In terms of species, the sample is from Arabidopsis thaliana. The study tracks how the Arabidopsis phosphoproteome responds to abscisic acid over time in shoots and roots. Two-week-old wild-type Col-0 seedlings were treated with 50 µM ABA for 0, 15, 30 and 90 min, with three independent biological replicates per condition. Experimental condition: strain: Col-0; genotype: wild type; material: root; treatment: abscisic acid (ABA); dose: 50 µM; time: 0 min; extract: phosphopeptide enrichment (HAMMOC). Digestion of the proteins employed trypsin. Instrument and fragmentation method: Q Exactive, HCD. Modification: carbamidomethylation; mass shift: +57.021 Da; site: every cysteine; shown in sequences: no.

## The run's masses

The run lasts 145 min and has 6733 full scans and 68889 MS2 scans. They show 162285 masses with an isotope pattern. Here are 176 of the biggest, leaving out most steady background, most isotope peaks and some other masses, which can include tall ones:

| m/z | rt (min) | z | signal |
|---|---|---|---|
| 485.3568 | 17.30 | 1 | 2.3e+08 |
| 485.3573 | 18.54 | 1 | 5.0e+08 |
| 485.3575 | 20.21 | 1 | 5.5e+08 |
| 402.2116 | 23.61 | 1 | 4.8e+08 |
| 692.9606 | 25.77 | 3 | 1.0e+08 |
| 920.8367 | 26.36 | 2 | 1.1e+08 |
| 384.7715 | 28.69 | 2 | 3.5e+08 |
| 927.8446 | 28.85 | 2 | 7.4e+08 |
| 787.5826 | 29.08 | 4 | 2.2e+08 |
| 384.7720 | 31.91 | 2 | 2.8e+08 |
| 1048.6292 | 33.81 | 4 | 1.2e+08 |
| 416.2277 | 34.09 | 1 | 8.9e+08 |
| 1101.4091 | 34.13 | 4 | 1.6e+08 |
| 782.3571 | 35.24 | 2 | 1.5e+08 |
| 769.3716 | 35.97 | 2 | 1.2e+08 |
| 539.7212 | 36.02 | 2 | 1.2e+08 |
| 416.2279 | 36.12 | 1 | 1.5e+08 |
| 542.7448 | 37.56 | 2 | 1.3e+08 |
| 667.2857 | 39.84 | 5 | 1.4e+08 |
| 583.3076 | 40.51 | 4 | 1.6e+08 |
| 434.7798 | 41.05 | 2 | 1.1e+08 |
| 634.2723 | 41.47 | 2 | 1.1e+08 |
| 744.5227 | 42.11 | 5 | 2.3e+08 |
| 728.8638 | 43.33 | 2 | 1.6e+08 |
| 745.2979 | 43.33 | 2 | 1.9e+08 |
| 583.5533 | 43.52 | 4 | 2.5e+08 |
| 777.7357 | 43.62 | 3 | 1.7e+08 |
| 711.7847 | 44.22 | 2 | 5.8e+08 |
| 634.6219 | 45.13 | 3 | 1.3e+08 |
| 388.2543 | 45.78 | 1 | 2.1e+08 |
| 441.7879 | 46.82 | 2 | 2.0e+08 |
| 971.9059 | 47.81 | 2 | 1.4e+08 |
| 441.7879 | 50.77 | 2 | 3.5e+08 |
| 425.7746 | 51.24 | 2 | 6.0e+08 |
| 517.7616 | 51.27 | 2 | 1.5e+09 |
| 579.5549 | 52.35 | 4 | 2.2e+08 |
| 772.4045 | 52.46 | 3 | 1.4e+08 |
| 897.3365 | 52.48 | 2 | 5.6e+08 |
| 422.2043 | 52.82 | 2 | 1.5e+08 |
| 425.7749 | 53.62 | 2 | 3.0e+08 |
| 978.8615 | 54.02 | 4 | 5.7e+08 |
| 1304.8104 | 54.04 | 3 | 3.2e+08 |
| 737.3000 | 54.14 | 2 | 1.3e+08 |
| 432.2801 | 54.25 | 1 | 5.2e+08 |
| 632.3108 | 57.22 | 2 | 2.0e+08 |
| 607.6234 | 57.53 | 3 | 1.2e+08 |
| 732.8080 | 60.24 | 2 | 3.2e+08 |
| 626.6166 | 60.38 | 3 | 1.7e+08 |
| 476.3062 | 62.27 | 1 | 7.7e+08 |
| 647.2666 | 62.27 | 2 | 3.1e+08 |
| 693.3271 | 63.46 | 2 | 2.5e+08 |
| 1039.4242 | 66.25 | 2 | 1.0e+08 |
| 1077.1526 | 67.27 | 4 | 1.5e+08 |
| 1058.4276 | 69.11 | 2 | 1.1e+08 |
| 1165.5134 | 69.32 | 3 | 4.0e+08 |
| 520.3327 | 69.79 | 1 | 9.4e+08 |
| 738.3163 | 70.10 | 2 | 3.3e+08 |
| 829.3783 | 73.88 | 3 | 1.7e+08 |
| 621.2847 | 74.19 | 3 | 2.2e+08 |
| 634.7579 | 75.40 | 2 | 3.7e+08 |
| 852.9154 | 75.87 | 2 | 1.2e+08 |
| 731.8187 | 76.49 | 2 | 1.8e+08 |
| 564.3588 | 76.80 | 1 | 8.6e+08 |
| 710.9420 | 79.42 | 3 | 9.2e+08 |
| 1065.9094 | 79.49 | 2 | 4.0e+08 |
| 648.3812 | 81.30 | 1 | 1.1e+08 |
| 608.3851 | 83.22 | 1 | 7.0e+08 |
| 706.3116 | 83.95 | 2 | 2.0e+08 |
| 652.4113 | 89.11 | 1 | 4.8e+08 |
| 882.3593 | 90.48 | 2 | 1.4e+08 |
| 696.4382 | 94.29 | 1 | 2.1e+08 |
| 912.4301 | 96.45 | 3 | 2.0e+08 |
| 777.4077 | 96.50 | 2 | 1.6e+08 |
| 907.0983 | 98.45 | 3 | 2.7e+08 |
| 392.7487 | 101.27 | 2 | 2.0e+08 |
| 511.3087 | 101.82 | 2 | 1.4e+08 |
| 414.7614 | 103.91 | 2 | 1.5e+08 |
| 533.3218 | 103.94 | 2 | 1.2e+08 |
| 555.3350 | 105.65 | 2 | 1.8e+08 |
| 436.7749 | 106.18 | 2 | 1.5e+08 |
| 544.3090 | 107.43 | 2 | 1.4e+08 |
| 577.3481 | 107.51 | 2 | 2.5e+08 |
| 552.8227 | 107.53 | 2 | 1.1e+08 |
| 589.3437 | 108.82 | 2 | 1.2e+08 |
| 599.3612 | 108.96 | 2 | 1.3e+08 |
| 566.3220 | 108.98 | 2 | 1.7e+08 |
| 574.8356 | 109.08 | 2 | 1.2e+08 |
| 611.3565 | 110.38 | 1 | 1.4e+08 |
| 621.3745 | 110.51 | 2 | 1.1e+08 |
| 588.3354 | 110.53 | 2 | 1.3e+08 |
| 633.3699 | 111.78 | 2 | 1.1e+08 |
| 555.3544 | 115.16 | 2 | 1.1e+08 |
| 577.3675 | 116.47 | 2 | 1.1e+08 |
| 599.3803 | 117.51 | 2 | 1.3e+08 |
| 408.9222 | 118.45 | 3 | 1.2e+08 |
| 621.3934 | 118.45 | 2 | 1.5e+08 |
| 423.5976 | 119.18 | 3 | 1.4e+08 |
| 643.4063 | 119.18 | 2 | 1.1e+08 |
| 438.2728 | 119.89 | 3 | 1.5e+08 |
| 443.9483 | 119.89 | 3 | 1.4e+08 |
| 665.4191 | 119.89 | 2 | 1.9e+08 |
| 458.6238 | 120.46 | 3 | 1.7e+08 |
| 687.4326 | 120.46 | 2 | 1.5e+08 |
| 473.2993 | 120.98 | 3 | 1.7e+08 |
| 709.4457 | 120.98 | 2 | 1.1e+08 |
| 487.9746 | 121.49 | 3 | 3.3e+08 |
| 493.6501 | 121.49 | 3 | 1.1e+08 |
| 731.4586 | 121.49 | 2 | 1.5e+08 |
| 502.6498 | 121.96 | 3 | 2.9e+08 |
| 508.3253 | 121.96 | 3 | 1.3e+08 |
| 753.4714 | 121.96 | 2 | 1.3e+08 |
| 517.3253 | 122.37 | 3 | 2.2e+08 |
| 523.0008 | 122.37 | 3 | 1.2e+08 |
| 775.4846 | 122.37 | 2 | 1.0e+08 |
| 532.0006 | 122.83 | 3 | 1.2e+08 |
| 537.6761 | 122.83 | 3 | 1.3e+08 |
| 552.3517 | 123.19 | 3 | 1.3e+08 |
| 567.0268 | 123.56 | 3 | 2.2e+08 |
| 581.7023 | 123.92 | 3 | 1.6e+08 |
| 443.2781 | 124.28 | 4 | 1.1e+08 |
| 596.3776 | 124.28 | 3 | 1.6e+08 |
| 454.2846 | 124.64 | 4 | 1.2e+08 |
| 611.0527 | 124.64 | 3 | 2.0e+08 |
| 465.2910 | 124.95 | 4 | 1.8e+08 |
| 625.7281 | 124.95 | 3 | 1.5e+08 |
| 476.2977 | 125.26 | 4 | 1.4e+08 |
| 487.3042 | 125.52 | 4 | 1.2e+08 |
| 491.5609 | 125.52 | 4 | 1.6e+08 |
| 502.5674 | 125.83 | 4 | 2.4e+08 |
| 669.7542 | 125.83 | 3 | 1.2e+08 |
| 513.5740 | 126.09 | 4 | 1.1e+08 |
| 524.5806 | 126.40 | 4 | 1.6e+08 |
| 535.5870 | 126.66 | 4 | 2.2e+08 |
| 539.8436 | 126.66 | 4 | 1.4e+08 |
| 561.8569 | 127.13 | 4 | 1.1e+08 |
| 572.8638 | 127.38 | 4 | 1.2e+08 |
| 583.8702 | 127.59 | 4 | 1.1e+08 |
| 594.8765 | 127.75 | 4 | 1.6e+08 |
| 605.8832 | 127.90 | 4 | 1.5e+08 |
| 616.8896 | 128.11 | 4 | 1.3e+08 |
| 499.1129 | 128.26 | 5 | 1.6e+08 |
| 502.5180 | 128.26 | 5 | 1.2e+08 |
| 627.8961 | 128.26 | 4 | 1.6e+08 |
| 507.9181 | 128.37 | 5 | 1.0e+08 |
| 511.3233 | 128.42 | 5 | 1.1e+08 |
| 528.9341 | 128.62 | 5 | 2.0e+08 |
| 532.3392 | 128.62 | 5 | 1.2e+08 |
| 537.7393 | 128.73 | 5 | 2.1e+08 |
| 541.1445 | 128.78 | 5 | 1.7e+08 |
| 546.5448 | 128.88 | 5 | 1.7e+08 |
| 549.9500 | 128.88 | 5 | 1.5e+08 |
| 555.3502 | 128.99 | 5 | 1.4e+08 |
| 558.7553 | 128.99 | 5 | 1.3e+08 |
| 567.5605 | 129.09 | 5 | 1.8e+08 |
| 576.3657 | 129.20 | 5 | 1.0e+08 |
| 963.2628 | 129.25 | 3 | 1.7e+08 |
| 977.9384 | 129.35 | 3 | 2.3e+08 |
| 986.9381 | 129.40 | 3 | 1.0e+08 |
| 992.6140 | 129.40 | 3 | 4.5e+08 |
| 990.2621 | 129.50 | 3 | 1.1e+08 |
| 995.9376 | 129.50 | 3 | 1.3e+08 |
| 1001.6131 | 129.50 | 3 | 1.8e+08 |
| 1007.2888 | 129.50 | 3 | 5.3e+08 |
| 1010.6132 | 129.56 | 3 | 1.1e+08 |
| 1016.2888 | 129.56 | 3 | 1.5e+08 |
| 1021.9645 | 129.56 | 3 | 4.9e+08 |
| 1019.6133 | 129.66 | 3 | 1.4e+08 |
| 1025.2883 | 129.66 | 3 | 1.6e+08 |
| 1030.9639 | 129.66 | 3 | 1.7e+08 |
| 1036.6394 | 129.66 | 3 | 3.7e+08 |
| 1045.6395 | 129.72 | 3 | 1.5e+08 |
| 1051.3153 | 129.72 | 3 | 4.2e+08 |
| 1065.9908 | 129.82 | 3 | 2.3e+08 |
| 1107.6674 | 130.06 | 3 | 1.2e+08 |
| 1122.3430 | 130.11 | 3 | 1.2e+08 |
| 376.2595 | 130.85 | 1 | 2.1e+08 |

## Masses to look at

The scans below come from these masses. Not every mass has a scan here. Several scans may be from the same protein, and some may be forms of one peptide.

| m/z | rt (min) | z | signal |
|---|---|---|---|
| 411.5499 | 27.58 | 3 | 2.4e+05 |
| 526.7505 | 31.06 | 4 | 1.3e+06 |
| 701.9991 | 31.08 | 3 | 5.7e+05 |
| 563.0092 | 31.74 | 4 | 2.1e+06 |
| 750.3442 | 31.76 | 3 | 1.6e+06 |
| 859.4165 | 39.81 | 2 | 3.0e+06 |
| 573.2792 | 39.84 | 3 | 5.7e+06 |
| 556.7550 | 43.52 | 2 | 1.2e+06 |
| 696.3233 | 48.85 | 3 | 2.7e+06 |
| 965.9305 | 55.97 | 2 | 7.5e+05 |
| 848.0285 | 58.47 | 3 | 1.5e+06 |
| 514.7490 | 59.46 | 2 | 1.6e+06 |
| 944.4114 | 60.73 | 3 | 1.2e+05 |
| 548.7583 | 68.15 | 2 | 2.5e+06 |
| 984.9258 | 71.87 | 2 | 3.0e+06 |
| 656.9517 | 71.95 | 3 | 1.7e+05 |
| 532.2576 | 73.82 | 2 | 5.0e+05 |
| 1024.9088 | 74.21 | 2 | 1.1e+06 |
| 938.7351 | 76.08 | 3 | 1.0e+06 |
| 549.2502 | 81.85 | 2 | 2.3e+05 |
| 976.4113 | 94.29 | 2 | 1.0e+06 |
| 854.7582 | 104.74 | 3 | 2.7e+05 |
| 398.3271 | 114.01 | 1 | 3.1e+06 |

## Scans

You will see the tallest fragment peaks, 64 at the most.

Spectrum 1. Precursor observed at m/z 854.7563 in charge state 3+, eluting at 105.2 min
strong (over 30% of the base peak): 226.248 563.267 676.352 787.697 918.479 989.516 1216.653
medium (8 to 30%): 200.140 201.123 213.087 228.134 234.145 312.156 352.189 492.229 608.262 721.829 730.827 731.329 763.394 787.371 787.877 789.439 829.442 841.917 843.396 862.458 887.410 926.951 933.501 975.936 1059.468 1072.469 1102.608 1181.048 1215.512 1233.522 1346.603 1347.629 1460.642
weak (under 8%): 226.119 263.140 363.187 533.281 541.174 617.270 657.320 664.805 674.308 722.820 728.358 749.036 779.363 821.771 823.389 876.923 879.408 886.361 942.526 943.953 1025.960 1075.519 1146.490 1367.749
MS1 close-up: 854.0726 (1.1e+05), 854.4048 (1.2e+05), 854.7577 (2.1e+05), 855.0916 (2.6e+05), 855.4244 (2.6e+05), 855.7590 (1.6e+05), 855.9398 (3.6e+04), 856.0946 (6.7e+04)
Sequence: DKDGLQADTDSSINIAEILAEESK (0.99)
What each peak is: int. IN-28 (200.140) | int. SI (201.123) | b2-18 (226.119) | int. IN (228.134) | y2 (234.145) | y3 (363.187) | y4 (492.229) | y5 (563.267) | b12-18^2 (608.262) | b12^2 (617.270) | b6 (657.320) | b13-18^2 (664.805) | y6 (676.352) | b14-18^2 (721.829) | b7 (728.358) | b14^2 (730.827) | b14^2 M+1 (731.329) | b15^2 (787.371) | b15^2 M+1 (787.877) | y7 (789.439) | b17^2 (887.410) | y8 (918.479) | b18^2 (943.953) | y9 (989.516) | b10 (1059.468) | y10 (1102.608) | b11 (1146.490) | b12-18 (1215.512) | y11 (1216.653) | b12 (1233.522) | b13 (1346.603) | b14 (1460.642)

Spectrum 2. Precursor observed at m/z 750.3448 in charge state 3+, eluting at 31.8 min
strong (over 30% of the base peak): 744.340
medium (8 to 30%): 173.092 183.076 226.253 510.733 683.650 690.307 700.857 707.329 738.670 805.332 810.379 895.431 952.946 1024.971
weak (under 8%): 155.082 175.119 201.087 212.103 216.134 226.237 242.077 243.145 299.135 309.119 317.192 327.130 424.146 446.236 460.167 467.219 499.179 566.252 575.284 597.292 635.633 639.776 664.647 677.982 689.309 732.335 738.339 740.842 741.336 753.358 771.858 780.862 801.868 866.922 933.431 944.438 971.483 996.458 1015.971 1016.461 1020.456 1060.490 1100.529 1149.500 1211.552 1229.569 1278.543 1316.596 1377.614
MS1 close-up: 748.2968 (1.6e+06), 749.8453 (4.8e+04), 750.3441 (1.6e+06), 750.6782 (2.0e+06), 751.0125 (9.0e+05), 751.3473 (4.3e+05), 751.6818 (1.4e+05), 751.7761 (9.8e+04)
Sequence: EAGSDGINKVEESKDDEEAAR (0.99)
What each peak is: a2 (173.092) | y1 (175.119) | b2-18 (183.076) | b2 (201.087) | int. SK (216.134) | int. NK (243.145) | y3 (317.192) | b4-18 (327.130) | y4 (446.236) | b5 (460.167) | y8^2 (467.219) | b6-18 (499.179) | y9^2 (510.733) | y10-18^2 (566.252) | y5 (575.284) | y11^2 (639.776) | y18^3 (664.647) | y19^3 (683.650) | y12^2 (689.309) | y6 (690.307) | y20^3 (707.329) | parent-18^3 (744.340) | y13^2 (753.358) | y14-17^2 (801.868) | y7 (805.332) | y14^2 (810.379) | y15^2 (866.922) | y16^2 (895.431) | y8 (933.431) | y17-17^2 (944.438) | y17^2 (952.946) | b10 (971.483) | y18^2 (996.458) | y19-18^2 (1015.971) | y19-17^2 (1016.461) | y9 (1020.456) | y19^2 (1024.971) | y20^2 (1060.490) | b11 (1100.529) | y10 (1149.500) | b12-18 (1211.552) | b12 (1229.569) | y11 (1278.543) | b13 (1316.596) | y12 (1377.614)

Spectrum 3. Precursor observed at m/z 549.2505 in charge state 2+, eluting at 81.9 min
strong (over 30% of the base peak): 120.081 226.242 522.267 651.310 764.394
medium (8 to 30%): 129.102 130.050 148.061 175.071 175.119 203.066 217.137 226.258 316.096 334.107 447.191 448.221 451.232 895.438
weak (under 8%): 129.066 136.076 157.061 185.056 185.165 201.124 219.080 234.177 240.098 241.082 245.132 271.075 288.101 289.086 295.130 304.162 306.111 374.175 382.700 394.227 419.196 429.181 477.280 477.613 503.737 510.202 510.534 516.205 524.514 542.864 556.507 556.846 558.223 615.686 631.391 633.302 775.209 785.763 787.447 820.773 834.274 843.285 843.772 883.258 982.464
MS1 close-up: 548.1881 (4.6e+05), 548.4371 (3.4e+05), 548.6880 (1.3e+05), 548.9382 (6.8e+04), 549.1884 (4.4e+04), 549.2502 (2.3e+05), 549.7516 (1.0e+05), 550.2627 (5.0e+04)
Sequence: N[+0.9840]SMLEAFER (0.99)
What each peak is: imm(F) (120.081) | a2 (175.071) | y1 (175.119) | b2-18 (185.056) | b2 (203.066) | int. ML-28 (217.137) | int. SM (219.080) | int. ML (245.132) | y2 (304.162) | a3 (306.111) | b3-18 (316.096) | b3 (334.107) | int. MLE (374.175) | y6^2 (382.700) | a4 (419.196) | b4-18 (429.181) | b4 (447.191) | y7^2 (448.221) | y3 (451.232) | y4 (522.267) | b5-18 (558.223) | y5-18 (633.302) | y5 (651.310) | y6 (764.394) | y7 (895.438) | y8 (982.464)

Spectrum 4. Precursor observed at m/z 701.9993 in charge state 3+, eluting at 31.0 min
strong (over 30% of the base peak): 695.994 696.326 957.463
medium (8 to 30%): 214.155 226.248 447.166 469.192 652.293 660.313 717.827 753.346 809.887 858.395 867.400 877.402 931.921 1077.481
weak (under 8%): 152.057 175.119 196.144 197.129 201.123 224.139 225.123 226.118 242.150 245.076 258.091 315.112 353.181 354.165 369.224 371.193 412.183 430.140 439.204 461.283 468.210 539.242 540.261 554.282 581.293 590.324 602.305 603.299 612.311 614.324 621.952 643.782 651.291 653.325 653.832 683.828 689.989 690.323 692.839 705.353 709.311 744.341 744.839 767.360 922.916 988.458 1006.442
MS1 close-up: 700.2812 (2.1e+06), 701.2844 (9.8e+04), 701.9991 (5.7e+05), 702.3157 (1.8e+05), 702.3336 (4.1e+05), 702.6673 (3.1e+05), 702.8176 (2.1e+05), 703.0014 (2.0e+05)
Sequence: QLEDIADNKAEGDDESAKR (0.99)
What each peak is: y1 (175.119) | a2 (214.155) | b2-18 (224.139) | b2-17 (225.123) | b2 (242.150) | int. ED (245.076) | y6^2 (353.181) | b3-17 (354.165) | b3 (371.193) | y8^2 (439.204) | y4 (461.283) | b4-18 (468.210) | b4-17 (469.192) | y10^2 (539.242) | b5-18 (581.293) | y5 (590.324) | y12^2 (660.313) | parent-18^3 (695.994) | parent-17^3 (696.326) | y6 (705.353) | y13-17^2 (709.311) | y13^2 (717.827) | y14-18^2 (744.341) | y14-18^2 M+1 (744.839) | y14^2 (753.346) | b7-18 (767.360) | y15^2 (809.887) | y16-18^2 (858.395) | y16^2 (867.400) | y8 (877.402) | y17-18^2 (922.916) | y17^2 (931.921) | y18^2 (988.458) | y9 (1006.442) | y10 (1077.481)

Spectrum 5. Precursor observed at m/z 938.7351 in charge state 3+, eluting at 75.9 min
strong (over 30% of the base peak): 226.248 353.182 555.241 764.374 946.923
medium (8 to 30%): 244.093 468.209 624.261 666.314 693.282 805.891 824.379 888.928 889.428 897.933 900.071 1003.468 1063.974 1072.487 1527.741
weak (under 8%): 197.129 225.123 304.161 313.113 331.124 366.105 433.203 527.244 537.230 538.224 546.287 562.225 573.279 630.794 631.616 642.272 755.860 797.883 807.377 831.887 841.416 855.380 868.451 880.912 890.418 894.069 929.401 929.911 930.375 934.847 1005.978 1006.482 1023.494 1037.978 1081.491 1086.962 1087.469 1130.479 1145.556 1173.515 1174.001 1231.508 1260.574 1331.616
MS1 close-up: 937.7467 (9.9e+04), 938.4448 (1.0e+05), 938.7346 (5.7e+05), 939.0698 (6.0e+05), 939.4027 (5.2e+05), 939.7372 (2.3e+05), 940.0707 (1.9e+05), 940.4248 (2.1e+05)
Sequence: [-17.0265]-QLQDSSS[+79.9663]LPST[+79.9663]PVADNNENKIEER (0.95)
What each peak is: a2 (197.129) | b2 (225.123) | int. QD (244.093) | y2 (304.161) | int. QDS-18 (313.113) | int. QDS (331.124) | b3 (353.182) | int. PST[+79.9663] (366.105) | y3 (433.203) | b4 (468.209) | a5 (527.244) | b5-18 (537.230) | y4 (546.287) | b5 (555.241) | int. PST[+79.9663]PV (562.225) | y9^2 (573.279) | b6-18 (624.261) | y10^2 (630.794) | b6 (642.272) | y11^2 (666.314) | y13-17^2 (755.860) | y13^2 (764.374) | y14-98^2 (805.891) | b8-98 (824.379) | y16-98^2 (897.933) | y16^2 (946.923) | y17^2 (1003.468) | y18-98^2 (1037.978) | y19-98^2 (1081.491) | y18^2 (1086.962) | y18^2 M+1 (1087.469) | y19^2 (1130.479) | y9 (1145.556) | y20^2 (1174.001) | y21^2 (1231.508) | y10 (1260.574) | y11 (1331.616) | y13 (1527.741)

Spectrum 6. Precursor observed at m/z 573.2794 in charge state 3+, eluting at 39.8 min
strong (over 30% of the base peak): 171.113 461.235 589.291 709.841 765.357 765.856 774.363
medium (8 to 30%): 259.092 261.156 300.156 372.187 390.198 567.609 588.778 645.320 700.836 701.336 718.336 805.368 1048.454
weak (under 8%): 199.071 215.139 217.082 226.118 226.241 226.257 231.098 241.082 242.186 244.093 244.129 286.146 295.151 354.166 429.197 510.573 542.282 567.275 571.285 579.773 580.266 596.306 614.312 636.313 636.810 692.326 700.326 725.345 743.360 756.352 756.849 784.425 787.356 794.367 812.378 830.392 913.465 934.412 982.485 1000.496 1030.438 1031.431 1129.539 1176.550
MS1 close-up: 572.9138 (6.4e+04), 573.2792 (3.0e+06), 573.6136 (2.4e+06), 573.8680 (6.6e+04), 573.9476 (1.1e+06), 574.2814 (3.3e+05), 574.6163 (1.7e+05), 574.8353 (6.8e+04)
Sequence: GLEELKNESEQAENK (0.99)
What each peak is: b2 (171.113) | int. ES-18 (199.071) | int. ES (217.082) | int. EE-28 (231.098) | int. EE-18 (241.082) | int. LK (242.186) | int. NE (244.093) | y2-17 (244.129) | int. EE (259.092) | y2 (261.156) | y5-18^2 (286.146) | y5^2 (295.151) | b3 (300.156) | y3-18 (372.187) | y3 (390.198) | b4 (429.197) | y4 (461.235) | b5 (542.282) | parent-18^3 (567.275) | parent-17^3 (567.609) | y5-18 (571.285) | y10-18^2 (579.773) | y10-17^2 (580.266) | y10^2 (588.778) | y5 (589.291) | y11-18^2 (636.313) | y11-17^2 (636.810) | y11^2 (645.320) | y6-18 (700.326) | y12-18^2 (700.836) | y12-18^2 M+1 (701.336) | y12^2 (709.841) | y6 (718.336) | y13-18^2 (765.357) | y13-17^2 (765.856) | y13^2 (774.363) | b7 (784.425) | y7-18 (787.356) | y7 (805.368) | b8 (913.465) | y8 (934.412) | b9-18 (982.485) | b9 (1000.496) | y9-18 (1030.438) | y9-17 (1031.431) | y9 (1048.454) | b10 (1129.539) | y10 (1176.550)

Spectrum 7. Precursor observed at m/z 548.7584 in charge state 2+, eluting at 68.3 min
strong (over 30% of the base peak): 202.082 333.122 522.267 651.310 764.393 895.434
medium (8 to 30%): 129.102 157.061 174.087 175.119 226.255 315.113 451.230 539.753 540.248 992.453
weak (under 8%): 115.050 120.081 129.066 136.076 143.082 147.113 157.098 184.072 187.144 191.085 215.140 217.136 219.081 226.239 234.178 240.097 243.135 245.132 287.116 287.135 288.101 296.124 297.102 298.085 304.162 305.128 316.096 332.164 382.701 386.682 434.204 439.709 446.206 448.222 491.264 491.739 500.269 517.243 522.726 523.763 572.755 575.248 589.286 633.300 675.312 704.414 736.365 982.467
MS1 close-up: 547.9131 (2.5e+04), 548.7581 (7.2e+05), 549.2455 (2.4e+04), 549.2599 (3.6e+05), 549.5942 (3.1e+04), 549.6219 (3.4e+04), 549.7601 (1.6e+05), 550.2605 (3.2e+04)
Relative to scan 3, this peptide measures about 0.98 Da lighter. Recurring here: scan 3's y3, y4, y5, y6, y6^2, y7, y7^2 and y8. Moved by the same mass: scan 3's b2 to 202.082, b3 to 333.122, b4 to 446.206.
Sequence: NSMLEAFER (0.99)
What each peak is: imm(F) (120.081) | a2 (174.087) | y1 (175.119) | b2-18 (184.072) | int. SM-28 (191.085) | b2 (202.082) | int. LE-28 (215.140) | int. ML-28 (217.136) | int. SM (219.081) | int. LE (243.135) | int. ML (245.132) | y2-17 (287.135) | y2 (304.162) | a3 (305.128) | b3-18 (315.113) | b3-17 (316.096) | int. SML (332.164) | b3 (333.122) | y6^2 (382.701) | y3-17 (434.204) | y7-17^2 (439.709) | b4 (446.206) | y7^2 (448.222) | y3 (451.230) | y8^2 (491.739) | y4 (522.267) | parent-18^2 (539.753) | parent-17^2 (540.248) | b5 (575.248) | y5-18 (633.300) | y5 (651.310) | y6 (764.393) | y7 (895.434) | y8 (982.467)

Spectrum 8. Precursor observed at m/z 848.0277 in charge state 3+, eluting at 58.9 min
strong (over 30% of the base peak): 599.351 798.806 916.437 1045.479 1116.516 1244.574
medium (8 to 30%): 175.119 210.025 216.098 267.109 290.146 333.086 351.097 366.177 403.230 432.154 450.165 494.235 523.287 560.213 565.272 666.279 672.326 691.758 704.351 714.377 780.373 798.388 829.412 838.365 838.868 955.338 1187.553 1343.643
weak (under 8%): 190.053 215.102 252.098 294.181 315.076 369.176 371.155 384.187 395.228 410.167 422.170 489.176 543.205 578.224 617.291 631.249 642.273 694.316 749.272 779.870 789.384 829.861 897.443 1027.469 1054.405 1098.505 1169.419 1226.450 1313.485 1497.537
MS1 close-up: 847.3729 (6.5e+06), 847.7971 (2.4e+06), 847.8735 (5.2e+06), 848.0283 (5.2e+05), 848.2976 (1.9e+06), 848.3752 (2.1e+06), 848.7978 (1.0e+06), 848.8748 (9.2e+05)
Sequence: no confident match

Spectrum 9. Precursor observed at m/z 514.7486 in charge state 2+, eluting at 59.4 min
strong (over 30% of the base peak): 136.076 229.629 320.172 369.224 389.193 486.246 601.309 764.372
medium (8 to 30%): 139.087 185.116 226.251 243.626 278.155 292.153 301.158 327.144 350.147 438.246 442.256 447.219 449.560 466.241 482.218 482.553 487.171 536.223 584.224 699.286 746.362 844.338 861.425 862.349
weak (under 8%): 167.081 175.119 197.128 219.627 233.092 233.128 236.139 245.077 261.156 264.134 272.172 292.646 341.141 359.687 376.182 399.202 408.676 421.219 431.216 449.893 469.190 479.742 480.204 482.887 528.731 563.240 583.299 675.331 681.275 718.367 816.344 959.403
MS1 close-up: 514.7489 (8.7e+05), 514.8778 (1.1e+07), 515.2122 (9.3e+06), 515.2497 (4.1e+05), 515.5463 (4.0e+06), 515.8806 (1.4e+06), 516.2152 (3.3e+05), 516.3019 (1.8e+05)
Sequence: [-17.0265]-QLEDIADNK (0.90)
What each peak is: a2 (197.128) | y2 (261.156) | y3 (376.182) | y4 (447.219) | b4 (469.190) | y6 (675.331)

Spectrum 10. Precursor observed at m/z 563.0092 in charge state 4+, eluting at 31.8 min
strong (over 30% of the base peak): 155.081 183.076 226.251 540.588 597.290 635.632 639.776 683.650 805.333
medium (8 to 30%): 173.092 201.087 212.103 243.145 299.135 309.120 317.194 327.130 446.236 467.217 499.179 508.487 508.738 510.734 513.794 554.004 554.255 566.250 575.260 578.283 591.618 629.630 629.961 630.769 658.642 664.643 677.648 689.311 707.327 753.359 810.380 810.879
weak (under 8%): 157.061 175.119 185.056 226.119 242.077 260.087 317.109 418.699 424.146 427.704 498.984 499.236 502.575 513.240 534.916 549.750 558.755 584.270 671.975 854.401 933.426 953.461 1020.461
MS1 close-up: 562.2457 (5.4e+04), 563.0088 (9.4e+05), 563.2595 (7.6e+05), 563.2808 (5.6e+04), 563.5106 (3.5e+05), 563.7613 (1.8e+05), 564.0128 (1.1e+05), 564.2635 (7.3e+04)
Same neutral mass as scan 2, in a different charge state and at about the same time. Shared peaks include that scan's y9^2, y11^2, y12^2, y13^2, y14^2, y18^3, y19^3 and y20^3.
Sequence: EAGSDGINKVEESKDDEEAAR (0.99)
What each peak is: a2 (173.092) | y1 (175.119) | b2-18 (183.076) | b2 (201.087) | int. GSD-18 (242.077) | int. NK (243.145) | int. GSD (260.087) | int. GSDG (317.109) | y3 (317.194) | b4-18 (327.130) | b9-18^2 (427.704) | y4 (446.236) | y8^2 (467.217) | b6-18 (499.179) | y13^3 (502.575) | y9^2 (510.734) | y14^3 (540.588) | parent-17^4 (558.755) | y10-18^2 (566.250) | y10^2 (575.260) | y15^3 (578.283) | y16^3 (597.290) | y11-18^2 (630.769) | y17^3 (635.632) | y11^2 (639.776) | y18^3 (664.643) | y19^3 (683.650) | y12^2 (689.311) | y20^3 (707.327) | y13^2 (753.359) | y7 (805.333) | y14^2 (810.380) | y14^2 M+1 (810.879) | b9-18 (854.401) | y8 (933.426) | b10-18 (953.461) | y9 (1020.461)

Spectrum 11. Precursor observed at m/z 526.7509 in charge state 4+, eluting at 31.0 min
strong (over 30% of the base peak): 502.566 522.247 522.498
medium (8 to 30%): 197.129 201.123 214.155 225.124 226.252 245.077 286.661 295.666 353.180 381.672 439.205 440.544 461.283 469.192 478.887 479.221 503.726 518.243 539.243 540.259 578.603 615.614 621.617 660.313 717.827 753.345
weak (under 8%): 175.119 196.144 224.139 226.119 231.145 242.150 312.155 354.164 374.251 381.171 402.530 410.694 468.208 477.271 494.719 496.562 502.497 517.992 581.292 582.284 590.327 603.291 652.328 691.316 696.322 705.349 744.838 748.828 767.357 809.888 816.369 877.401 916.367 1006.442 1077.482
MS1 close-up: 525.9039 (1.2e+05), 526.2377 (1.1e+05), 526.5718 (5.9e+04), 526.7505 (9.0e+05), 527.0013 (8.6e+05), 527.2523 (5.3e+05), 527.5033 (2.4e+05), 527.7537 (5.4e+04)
Same neutral mass as scan 4, in a different charge state and at about the same time. Recurring here: scan 4's y8^2, y9, y10, y10^2, y12^2, y13^2, y14^2 and y15^2.
Sequence: QLEDIADNKAEGDDESAKR (0.99)
What each peak is: y1 (175.119) | a2 (214.155) | b2-18 (224.139) | b2-17 (225.124) | y4^2 (231.145) | b2 (242.150) | int. ED (245.077) | y5-18^2 (286.661) | y5^2 (295.666) | y6^2 (353.180) | b3-17 (354.164) | y3 (374.251) | y11^3 (402.530) | y7^2 (410.694) | y8^2 (439.205) | y12^3 (440.544) | y4 (461.283) | b4-18 (468.208) | b4-17 (469.192) | y13^3 (478.887) | y13^3 M+1 (479.221) | y9-18^2 (494.719) | y14^3 (502.566) | y9^2 (503.726) | parent-18^4 (522.247) | parent-17^4 (522.498) | y10^2 (539.243) | y15^3 (540.259) | y16^3 (578.603) | b5-18 (581.292) | y5 (590.327) | y11^2 (603.291) | y17^3 (621.617) | b6-18 (652.328) | y12^2 (660.313) | b13-18^2 (691.316) | y6 (705.349) | y13^2 (717.827) | y14-17^2 (744.838) | b14-18^2 (748.828) | y14^2 (753.345) | b7-18 (767.357) | y15^2 (809.888) | y8 (877.401) | y9 (1006.442) | y10 (1077.482)

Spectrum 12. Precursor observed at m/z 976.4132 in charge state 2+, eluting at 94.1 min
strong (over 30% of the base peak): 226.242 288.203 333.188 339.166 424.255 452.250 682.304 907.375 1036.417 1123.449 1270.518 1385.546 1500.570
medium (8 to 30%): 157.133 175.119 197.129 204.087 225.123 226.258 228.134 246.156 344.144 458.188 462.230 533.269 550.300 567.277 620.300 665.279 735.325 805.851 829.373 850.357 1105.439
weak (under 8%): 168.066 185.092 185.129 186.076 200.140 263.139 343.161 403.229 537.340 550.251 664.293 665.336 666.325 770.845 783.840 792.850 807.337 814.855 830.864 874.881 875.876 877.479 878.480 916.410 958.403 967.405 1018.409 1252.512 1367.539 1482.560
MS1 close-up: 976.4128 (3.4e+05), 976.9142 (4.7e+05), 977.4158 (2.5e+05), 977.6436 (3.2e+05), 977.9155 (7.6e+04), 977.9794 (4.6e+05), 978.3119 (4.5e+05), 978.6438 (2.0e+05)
Sequence: [-17.0265]-QLNLDDFSEGDDSAESAR (0.99)
What each peak is: y1 (175.119) | a2 (197.129) | int. LN-28 (200.140) | b2 (225.123) | int. LN (228.134) | y2 (246.156) | y3 (333.188) | b3 (339.166) | int. NLD (343.161) | int. LDD (344.144) | a4 (424.255) | b4 (452.250) | int. NLDD (458.188) | y4 (462.230) | y5 (533.269) | b5-17 (550.251) | b5 (567.277) | y6 (620.300) | b6-18 (664.293) | b6-17 (665.279) | b6 (682.304) | y7 (735.325) | y15^2 (807.337) | b7 (829.373) | y8 (850.357) | y9 (907.375) | b8 (916.410) | parent-18^2 (967.405) | y10-18 (1018.409) | y10 (1036.417) | y11-18 (1105.439) | y11 (1123.449) | y12-18 (1252.512) | y12 (1270.518) | y13-18 (1367.539) | y13 (1385.546) | y14-18 (1482.560) | y14 (1500.570)

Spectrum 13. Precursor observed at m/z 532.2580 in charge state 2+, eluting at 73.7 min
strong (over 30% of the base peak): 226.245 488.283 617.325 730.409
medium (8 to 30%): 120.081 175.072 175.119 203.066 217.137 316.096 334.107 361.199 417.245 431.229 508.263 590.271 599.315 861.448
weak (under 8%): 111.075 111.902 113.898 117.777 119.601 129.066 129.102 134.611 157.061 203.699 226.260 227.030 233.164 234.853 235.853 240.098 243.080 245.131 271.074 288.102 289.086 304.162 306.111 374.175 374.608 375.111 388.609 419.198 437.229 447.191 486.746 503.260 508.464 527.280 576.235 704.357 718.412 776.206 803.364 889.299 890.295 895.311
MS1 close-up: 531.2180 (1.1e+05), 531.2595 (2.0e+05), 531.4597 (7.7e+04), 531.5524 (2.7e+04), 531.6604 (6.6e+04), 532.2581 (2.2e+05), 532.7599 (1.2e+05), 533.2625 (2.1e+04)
Sequence: N[+0.9840]SMLEAIER (0.99)
What each peak is: a2 (175.072) | y1 (175.119) | b2 (203.066) | int. ML-28 (217.137) | int. ML (245.131) | y2 (304.162) | a3 (306.111) | b3-18 (316.096) | b3 (334.107) | int. MLE (374.175) | y3 (417.245) | a4 (419.198) | y7^2 (431.229) | b4 (447.191) | y4 (488.283) | b5 (576.235) | y5-18 (599.315) | y5 (617.325) | y6 (730.409) | y7 (861.448)

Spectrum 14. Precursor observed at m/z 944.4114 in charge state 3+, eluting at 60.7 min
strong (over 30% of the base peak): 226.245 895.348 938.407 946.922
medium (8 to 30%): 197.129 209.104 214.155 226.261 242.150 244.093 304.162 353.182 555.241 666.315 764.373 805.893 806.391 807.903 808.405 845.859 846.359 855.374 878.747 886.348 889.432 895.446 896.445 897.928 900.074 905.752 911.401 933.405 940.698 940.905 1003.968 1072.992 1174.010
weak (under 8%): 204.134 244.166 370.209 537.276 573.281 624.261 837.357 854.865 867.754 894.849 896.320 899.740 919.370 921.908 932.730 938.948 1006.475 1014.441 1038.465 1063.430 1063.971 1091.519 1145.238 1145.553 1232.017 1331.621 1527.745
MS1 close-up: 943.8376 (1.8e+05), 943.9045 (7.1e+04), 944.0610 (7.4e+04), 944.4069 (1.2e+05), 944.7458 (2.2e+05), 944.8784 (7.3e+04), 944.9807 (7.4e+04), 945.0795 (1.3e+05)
Sequence: QLQDSSS[+79.9663]LPST[+79.9663]PVADNNENKIEER (0.40) or QLQDSS[+79.9663]SLPST[+79.9663]PVADNNENKIEER (0.40)
The site of the modification is ambiguous.
What each peak is, assuming the first: a2 (214.155) | b2 (242.150) | y2 (304.162) | b3-17 (353.182) | b3 (370.209) | b5-17 (555.241) | y9^2 (573.281) | y11^2 (666.315) | y13^2 (764.373) | y14-98^2 (805.893) | y14-98^2 M+1 (806.391) | y14-17^2 (846.359) | y16-98^2 (897.928) | parent-18^3 (938.407) | y16^2 (946.922) | y9 (1145.553) | y11 (1331.621) | y13 (1527.745)

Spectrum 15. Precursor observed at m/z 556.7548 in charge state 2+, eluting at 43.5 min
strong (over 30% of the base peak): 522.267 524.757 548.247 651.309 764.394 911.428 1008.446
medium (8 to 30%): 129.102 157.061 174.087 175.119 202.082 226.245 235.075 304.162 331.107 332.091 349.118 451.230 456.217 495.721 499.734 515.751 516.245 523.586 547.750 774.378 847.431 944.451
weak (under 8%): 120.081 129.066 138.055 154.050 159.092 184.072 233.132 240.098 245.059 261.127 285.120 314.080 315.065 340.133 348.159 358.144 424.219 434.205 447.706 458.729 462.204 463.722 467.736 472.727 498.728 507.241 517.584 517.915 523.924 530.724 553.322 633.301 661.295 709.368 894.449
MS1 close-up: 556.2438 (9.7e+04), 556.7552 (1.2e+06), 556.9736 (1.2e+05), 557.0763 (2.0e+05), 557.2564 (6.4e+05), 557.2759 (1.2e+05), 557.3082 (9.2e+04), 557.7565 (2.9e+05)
Against scan 7, this peptide measures about 15.99 Da heavier. Shared peaks include that scan's b2, y1, y2, y3, y4, y5 and y6. Shifted by that mass, divided by the ion's charge: scan 7's b3 to 349.118, b4 to 462.204, y7 to 911.428, y7^2 to 456.217, y8^2 to 499.734.
Sequence: NSM[+15.9949]LEAFER (0.99)
What each peak is: imm(F) (120.081) | a2 (174.087) | y1 (175.119) | b2-18 (184.072) | b2 (202.082) | int. M[+15.9949]L-28 (233.132) | int. SM[+15.9949] (235.075) | int. M[+15.9949]L (261.127) | b3-64 (285.120) | y2 (304.162) | b3-18 (331.107) | b3-17 (332.091) | int. SM[+15.9949]L (348.159) | b3 (349.118) | y7-64^2 (424.219) | y3-17 (434.205) | y7-17^2 (447.706) | y3 (451.230) | y7^2 (456.217) | b4 (462.204) | y8-64^2 (467.736) | y8^2 (499.734) | y4 (522.267) | parent-64^2 (524.757) | parent-18^2 (547.750) | parent-17^2 (548.247) | y5-18 (633.301) | y5 (651.309) | y6 (764.394) | y7-64 (847.431) | y7 (911.428)

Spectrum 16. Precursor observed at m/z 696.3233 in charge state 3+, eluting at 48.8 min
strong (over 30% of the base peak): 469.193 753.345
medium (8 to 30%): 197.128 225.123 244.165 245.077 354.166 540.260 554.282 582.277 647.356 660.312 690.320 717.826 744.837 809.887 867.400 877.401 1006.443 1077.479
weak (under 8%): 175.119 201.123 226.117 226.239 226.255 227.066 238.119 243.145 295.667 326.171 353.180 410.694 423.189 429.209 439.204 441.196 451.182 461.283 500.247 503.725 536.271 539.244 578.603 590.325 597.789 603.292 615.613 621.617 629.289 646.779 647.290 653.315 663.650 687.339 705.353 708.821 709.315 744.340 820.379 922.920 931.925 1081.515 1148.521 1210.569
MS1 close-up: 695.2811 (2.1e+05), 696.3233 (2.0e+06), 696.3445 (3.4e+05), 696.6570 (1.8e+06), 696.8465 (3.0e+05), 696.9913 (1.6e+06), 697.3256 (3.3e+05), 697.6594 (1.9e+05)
Against scan 11, this peptide measures about 17.03 Da lighter. The peaks in common include scan 11's y10^2, y11^2, y12^2, y13^2, y14^2, y15^2, y16^3 and y17^3. Moved by the same mass: that scan's b2 to 225.123.
Sequence: [-17.0265]-QLEDIADNKAEGDDESAKR (0.99)
What each peak is: y1 (175.119) | a2 (197.128) | b2 (225.123) | int. ED-18 (227.066) | int. NK (243.145) | int. ED (245.077) | y5^2 (295.667) | a3 (326.171) | y6^2 (353.180) | b3 (354.166) | y7^2 (410.694) | int. ADNK (429.209) | y8^2 (439.204) | a4 (441.196) | b4-18 (451.182) | y4 (461.283) | b4 (469.193) | y9^2 (503.725) | y10^2 (539.244) | a5 (554.282) | y16^3 (578.603) | b5 (582.277) | y5 (590.325) | y11^2 (603.292) | y17^3 (621.617) | b6 (653.315) | y12^2 (660.312) | y6-18 (687.339) | parent-18^3 (690.320) | y6 (705.353) | y13-18^2 (708.821) | y13-17^2 (709.315) | y13^2 (717.826) | y14-18^2 (744.340) | y14-17^2 (744.837) | y14^2 (753.345) | y15^2 (809.887) | y7 (820.379) | y16^2 (867.400) | y8 (877.401) | y17-18^2 (922.920) | y17^2 (931.925) | y9 (1006.443) | y10 (1077.479) | b10 (1081.515) | b11 (1210.569)

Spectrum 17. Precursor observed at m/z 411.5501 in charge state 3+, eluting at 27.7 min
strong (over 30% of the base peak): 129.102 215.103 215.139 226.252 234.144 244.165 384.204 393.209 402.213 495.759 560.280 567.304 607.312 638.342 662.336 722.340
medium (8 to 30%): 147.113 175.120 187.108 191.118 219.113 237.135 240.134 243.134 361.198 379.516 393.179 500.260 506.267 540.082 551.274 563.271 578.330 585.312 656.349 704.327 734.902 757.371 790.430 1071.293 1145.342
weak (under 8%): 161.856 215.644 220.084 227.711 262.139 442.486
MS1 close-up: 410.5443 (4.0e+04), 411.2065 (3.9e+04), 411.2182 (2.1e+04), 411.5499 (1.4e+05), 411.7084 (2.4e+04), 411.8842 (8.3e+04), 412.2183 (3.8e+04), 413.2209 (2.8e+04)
Sequence: LEAEKVDVDSK (0.99)
What each peak is: y1-18 (129.102) | y1 (147.113) | a2 (215.139) | y2 (234.144) | b2 (243.134) | b7-18^2 (384.204) | b7^2 (393.209) | y9^2 (495.759) | b9^2 (500.260) | y10-18^2 (551.274) | y10^2 (560.280) | y5 (563.271) | y6 (662.336) | y7 (790.430)

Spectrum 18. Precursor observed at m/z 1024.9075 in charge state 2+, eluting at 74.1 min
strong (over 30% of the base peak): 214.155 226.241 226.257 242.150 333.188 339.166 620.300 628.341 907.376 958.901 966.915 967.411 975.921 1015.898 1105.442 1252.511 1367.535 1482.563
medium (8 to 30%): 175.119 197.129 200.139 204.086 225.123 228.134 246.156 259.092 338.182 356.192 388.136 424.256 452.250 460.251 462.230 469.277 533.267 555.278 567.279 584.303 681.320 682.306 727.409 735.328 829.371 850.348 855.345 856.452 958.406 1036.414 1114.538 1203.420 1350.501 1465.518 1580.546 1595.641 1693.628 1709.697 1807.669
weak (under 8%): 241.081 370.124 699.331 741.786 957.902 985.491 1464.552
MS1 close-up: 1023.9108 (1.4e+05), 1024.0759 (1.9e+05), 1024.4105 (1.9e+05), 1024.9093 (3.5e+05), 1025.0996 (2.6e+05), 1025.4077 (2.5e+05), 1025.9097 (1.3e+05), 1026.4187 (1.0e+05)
Against scan 12, the neutral mass is about 96.99 Da heavier. The peaks in common include that scan's y3, y4, y5, y6, y7, y8, y9 and y10.
Sequence: QLNLDDFS[+79.9663]EGDDSAESAR (0.99)
What each peak is: y1 (175.119) | int. LN-28 (200.139) | a2 (214.155) | b2-17 (225.123) | int. LN (228.134) | b2 (242.150) | y2 (246.156) | y3 (333.188) | b3-18 (338.182) | b3-17 (339.166) | b3 (356.192) | b4-17 (452.250) | y4 (462.230) | b4 (469.277) | y5 (533.267) | b5-17 (567.279) | b5 (584.303) | y6 (620.300) | b6-18 (681.320) | b6-17 (682.306) | b6 (699.331) | y7 (735.328) | y14-98^2 (741.786) | b7-17 (829.371) | y8 (850.348) | y16-98^2 (855.345) | y9 (907.376) | parent-98^2 (975.921) | parent-18^2 (1015.898) | y10 (1036.414) | y11-98 (1105.442) | y11 (1203.420) | y12-98 (1252.511) | y13-98 (1367.535) | y13 (1465.518) | y14-98 (1482.563) | y14 (1580.546) | y15-98 (1595.641) | y15 (1693.628) | y16-98 (1709.697) | y16 (1807.669)

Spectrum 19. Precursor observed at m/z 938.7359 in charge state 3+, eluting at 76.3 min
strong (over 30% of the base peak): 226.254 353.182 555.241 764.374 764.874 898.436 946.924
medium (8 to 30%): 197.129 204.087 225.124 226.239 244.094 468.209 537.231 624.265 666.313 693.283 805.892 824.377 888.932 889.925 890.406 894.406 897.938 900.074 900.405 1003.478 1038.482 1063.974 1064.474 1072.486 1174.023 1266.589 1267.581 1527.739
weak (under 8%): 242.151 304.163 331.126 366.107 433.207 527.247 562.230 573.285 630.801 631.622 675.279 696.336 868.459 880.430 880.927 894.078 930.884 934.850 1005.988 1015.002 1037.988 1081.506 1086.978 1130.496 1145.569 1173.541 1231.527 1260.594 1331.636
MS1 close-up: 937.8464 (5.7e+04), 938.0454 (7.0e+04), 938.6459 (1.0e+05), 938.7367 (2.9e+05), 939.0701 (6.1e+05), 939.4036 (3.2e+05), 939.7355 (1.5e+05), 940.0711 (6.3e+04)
The same precursor as scan 5 and at about the same time. Shared peaks include that scan's y13, y13^2, y16^2, y17^2, y18^2, y19^2, y20^2 and y21^2.
Sequence: [-17.0265]-QLQDSSS[+79.9663]LPST[+79.9663]PVADNNENKIEER (0.85) or [-17.0265]-QLQDSS[+79.9663]SLPST[+79.9663]PVADNNENKIEER (0.05)
The site of the modification is ambiguous.
What each peak is, assuming the first: a2 (197.129) | b2 (225.124) | int. LQ (242.151) | int. QD (244.094) | y2 (304.163) | int. QDS (331.126) | b3 (353.182) | int. PST[+79.9663] (366.107) | y3 (433.207) | b4 (468.209) | a5 (527.247) | b5-18 (537.231) | b5 (555.241) | int. PST[+79.9663]PV (562.230) | y9^2 (573.285) | b6-18 (624.265) | y10^2 (630.801) | y11^2 (666.313) | y13^2 (764.374) | y13^2 M+1 (764.874) | y14-98^2 (805.892) | b8-98 (824.377) | y16-98^2 (897.938) | y16-98^2 M+1 (898.436) | y16^2 (946.924) | y17^2 (1003.478) | y18-98^2 (1037.988) | y18-98^2 M+1 (1038.482) | y19-98^2 (1081.506) | y18^2 (1086.978) | y19^2 (1130.496) | y9 (1145.569) | y20^2 (1174.023) | y21^2 (1231.527) | y10 (1260.594) | y11 (1331.636) | y13 (1527.739)

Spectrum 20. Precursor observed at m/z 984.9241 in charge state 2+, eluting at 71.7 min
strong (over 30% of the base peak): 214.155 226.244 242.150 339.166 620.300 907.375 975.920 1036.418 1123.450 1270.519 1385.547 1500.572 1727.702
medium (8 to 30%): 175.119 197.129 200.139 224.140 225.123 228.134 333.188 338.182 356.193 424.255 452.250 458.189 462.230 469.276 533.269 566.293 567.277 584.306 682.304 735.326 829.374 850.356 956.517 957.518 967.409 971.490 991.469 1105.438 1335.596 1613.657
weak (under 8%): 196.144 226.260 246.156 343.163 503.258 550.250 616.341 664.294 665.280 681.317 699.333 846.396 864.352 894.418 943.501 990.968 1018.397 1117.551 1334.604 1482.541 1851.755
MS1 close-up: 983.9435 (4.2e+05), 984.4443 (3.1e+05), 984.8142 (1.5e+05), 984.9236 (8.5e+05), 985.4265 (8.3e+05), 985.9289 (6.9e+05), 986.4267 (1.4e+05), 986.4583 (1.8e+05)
Compared with scan 12, the neutral mass is about 17.02 Da heavier. The peaks in common include that scan's y7, y8, y9, y10, y11, y12, y13 and y14. Moved by the same mass: that scan's b2 to 242.150, b3 to 356.193, b4 to 469.276, b5 to 584.306, b6 to 699.333.
Sequence: QLNLDDFSEGDDSAESAR (0.99)
What each peak is: y1 (175.119) | int. LN-28 (200.139) | a2 (214.155) | b2-18 (224.140) | b2-17 (225.123) | int. LN (228.134) | b2 (242.150) | y2 (246.156) | y3 (333.188) | b3-18 (338.182) | b3-17 (339.166) | int. NLD (343.163) | b3 (356.193) | b4-17 (452.250) | int. NLDD (458.189) | y4 (462.230) | b4 (469.276) | y5 (533.269) | b5-18 (566.293) | b5-17 (567.277) | b5 (584.306) | y6 (620.300) | b6-18 (681.317) | b6-17 (682.304) | b6 (699.333) | y7 (735.326) | b7-17 (829.374) | b7 (846.396) | y8 (850.356) | y16^2 (864.352) | y9 (907.375) | parent-18^2 (975.920) | y10 (1036.418) | y11-18 (1105.438) | y11 (1123.450) | y12 (1270.519) | y13 (1385.547) | y14 (1500.572) | y15 (1613.657) | y16 (1727.702)

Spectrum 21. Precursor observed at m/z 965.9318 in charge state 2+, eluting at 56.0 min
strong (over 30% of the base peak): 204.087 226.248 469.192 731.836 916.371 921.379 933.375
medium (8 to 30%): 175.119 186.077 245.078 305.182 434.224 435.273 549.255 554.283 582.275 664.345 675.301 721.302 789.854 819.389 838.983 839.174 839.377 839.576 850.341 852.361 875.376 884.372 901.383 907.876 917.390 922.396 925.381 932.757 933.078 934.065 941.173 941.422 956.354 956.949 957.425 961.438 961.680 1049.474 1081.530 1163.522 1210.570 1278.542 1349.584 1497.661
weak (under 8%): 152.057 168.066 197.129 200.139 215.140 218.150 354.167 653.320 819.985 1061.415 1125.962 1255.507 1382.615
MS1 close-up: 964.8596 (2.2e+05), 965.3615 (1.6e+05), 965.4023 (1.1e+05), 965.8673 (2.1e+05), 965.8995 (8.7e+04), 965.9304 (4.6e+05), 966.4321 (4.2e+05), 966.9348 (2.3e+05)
Compared with scan 16, the neutral mass is about 156.10 Da lighter. Shared peaks include scan 16's b3, b4, b5, b6, b10 and b11. Shifted by that mass: that scan's y4 to 305.182 (y3 here), y5 to 434.224 (y4 here), y6 to 549.255 (y5 here), y8 to 721.302 (y7 here), y9 to 850.341 (y8 here).
Sequence: [-17.0265]-QLEDIADNKAEGDDESAK (0.99)
What each peak is: a2 (197.129) | y2-18 (200.139) | y2 (218.150) | y3 (305.182) | b3 (354.167) | y4 (434.224) | b4 (469.192) | y5 (549.255) | a5 (554.283) | b5 (582.275) | b6 (653.320) | y13^2 (675.301) | y7 (721.302) | y14^2 (731.836) | y8 (850.341) | b17-17^2 (884.372) | y9 (921.379) | parent-17^2 (957.425) | y10 (1049.474) | b10 (1081.530) | y11 (1163.522) | b11 (1210.570) | y12 (1278.542) | y13 (1349.584) | b13 (1382.615) | b14 (1497.661)

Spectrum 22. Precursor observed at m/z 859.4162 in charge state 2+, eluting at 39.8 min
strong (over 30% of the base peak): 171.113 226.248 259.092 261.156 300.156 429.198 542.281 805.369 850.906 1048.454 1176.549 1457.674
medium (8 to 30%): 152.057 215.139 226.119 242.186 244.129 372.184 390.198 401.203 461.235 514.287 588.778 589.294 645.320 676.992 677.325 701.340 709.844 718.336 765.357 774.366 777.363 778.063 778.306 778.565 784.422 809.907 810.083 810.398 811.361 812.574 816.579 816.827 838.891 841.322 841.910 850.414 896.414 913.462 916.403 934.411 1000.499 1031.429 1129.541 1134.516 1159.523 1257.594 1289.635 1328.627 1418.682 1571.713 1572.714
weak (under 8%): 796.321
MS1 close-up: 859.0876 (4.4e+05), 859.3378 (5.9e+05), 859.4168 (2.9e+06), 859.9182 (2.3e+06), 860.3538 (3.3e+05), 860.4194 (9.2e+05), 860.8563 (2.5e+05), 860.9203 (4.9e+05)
Same neutral mass as scan 6, in a different charge state and at about the same time. The peaks in common include that scan's y7, y8, y9, y10, y10^2, y11^2, y12^2 and y13^2.
Sequence: GLEELKNESEQAENK (0.99)
What each peak is: b2 (171.113) | int. LK (242.186) | y2-17 (244.129) | int. EE (259.092) | y2 (261.156) | b3 (300.156) | y3-18 (372.184) | y3 (390.198) | a4 (401.203) | b4 (429.198) | y4 (461.235) | a5 (514.287) | b5 (542.281) | y10^2 (588.778) | y5 (589.294) | y11^2 (645.320) | y12^2 (709.844) | y6 (718.336) | y13-18^2 (765.357) | y13^2 (774.366) | b14-18^2 (777.363) | b7 (784.422) | y7 (805.369) | parent-18^2 (850.414) | parent-17^2 (850.906) | b8 (913.462) | y8-18 (916.403) | y8 (934.411) | b9 (1000.499) | y9-17 (1031.429) | y9 (1048.454) | b10 (1129.541) | y10-17 (1159.523) | y10 (1176.549) | b11 (1257.594) | y11 (1289.635) | b12 (1328.627) | y12 (1418.682) | b13 (1457.674) | b14 (1571.713) | b14 M+1 (1572.714)

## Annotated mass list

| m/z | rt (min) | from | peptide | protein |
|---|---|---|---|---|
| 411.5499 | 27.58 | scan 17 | LEAEKVDVDSK | NAI2 |
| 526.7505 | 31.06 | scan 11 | QLEDIADNKAEGDDESAKR | NAI2 |
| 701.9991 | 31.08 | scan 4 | QLEDIADNKAEGDDESAKR | NAI2 |
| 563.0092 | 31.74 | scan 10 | EAGSDGINKVEESKDDEEAAR | NAI2 |
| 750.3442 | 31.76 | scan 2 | EAGSDGINKVEESKDDEEAAR | NAI2 |
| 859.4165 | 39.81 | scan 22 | GLEELKNESEQAENK | NAI2 |
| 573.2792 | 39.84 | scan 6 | GLEELKNESEQAENK | NAI2 |
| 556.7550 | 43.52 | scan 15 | NSM[+15.9949]LEAFER | NAI2 |
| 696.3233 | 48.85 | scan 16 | [-17.0265]-QLEDIADNKAEGDDESAKR | NAI2 |
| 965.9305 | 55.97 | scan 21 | [-17.0265]-QLEDIADNKAEGDDESAK | NAI2 |
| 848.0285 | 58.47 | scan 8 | unknown | - |
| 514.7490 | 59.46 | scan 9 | [-17.0265]-QLEDIADNK | NAI2 |
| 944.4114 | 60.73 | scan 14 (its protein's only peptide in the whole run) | QLQDSSS[+79.9663]LPST[+79.9663]PVADNNENKIEER (only a guess) | HIT zinc finger and PAPA-1-like domain-containing protein (Q9C7X2), if the peptide is right (rests on one peptide) |
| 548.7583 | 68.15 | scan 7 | NSMLEAFER | NAI2 |
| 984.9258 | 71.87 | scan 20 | QLNLDDFSEGDDSAESAR | NAI2 |
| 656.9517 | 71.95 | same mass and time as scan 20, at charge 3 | QLNLDDFSEGDDSAESAR | NAI2 |
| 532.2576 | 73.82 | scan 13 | N[+0.9840]SMLEAIER | NAI2 |
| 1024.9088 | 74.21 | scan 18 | QLNLDDFS[+79.9663]EGDDSAESAR | NAI2 |
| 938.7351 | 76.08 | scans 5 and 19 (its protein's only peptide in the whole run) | [-17.0265]-QLQDSSS[+79.9663]LPST[+79.9663]PVADNNENKIEER | HIT zinc finger and PAPA-1-like domain-containing protein (Q9C7X2) (rests on one peptide) |
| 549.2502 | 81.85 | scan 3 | N[+0.9840]SMLEAFER | NAI2 |
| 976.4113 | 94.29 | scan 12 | [-17.0265]-QLNLDDFSEGDDSAESAR | NAI2 |
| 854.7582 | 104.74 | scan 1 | DKDGLQADTDSSINIAEILAEESK | NAI2 |
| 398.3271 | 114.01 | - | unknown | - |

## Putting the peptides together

- Scans 1, 2, 3, 4, 6, 7, 9, 10, 11, 12, 13, 15, 16, 17, 18, 20, 21 and 22: 10 peptides of TSA1-like protein (NAI2, Q9LSB4). These scans cover residues 127-147, 322-340, 360-377, 379-387, 434-448, 450-458, 512-535 and 704-714 of its 772 residues.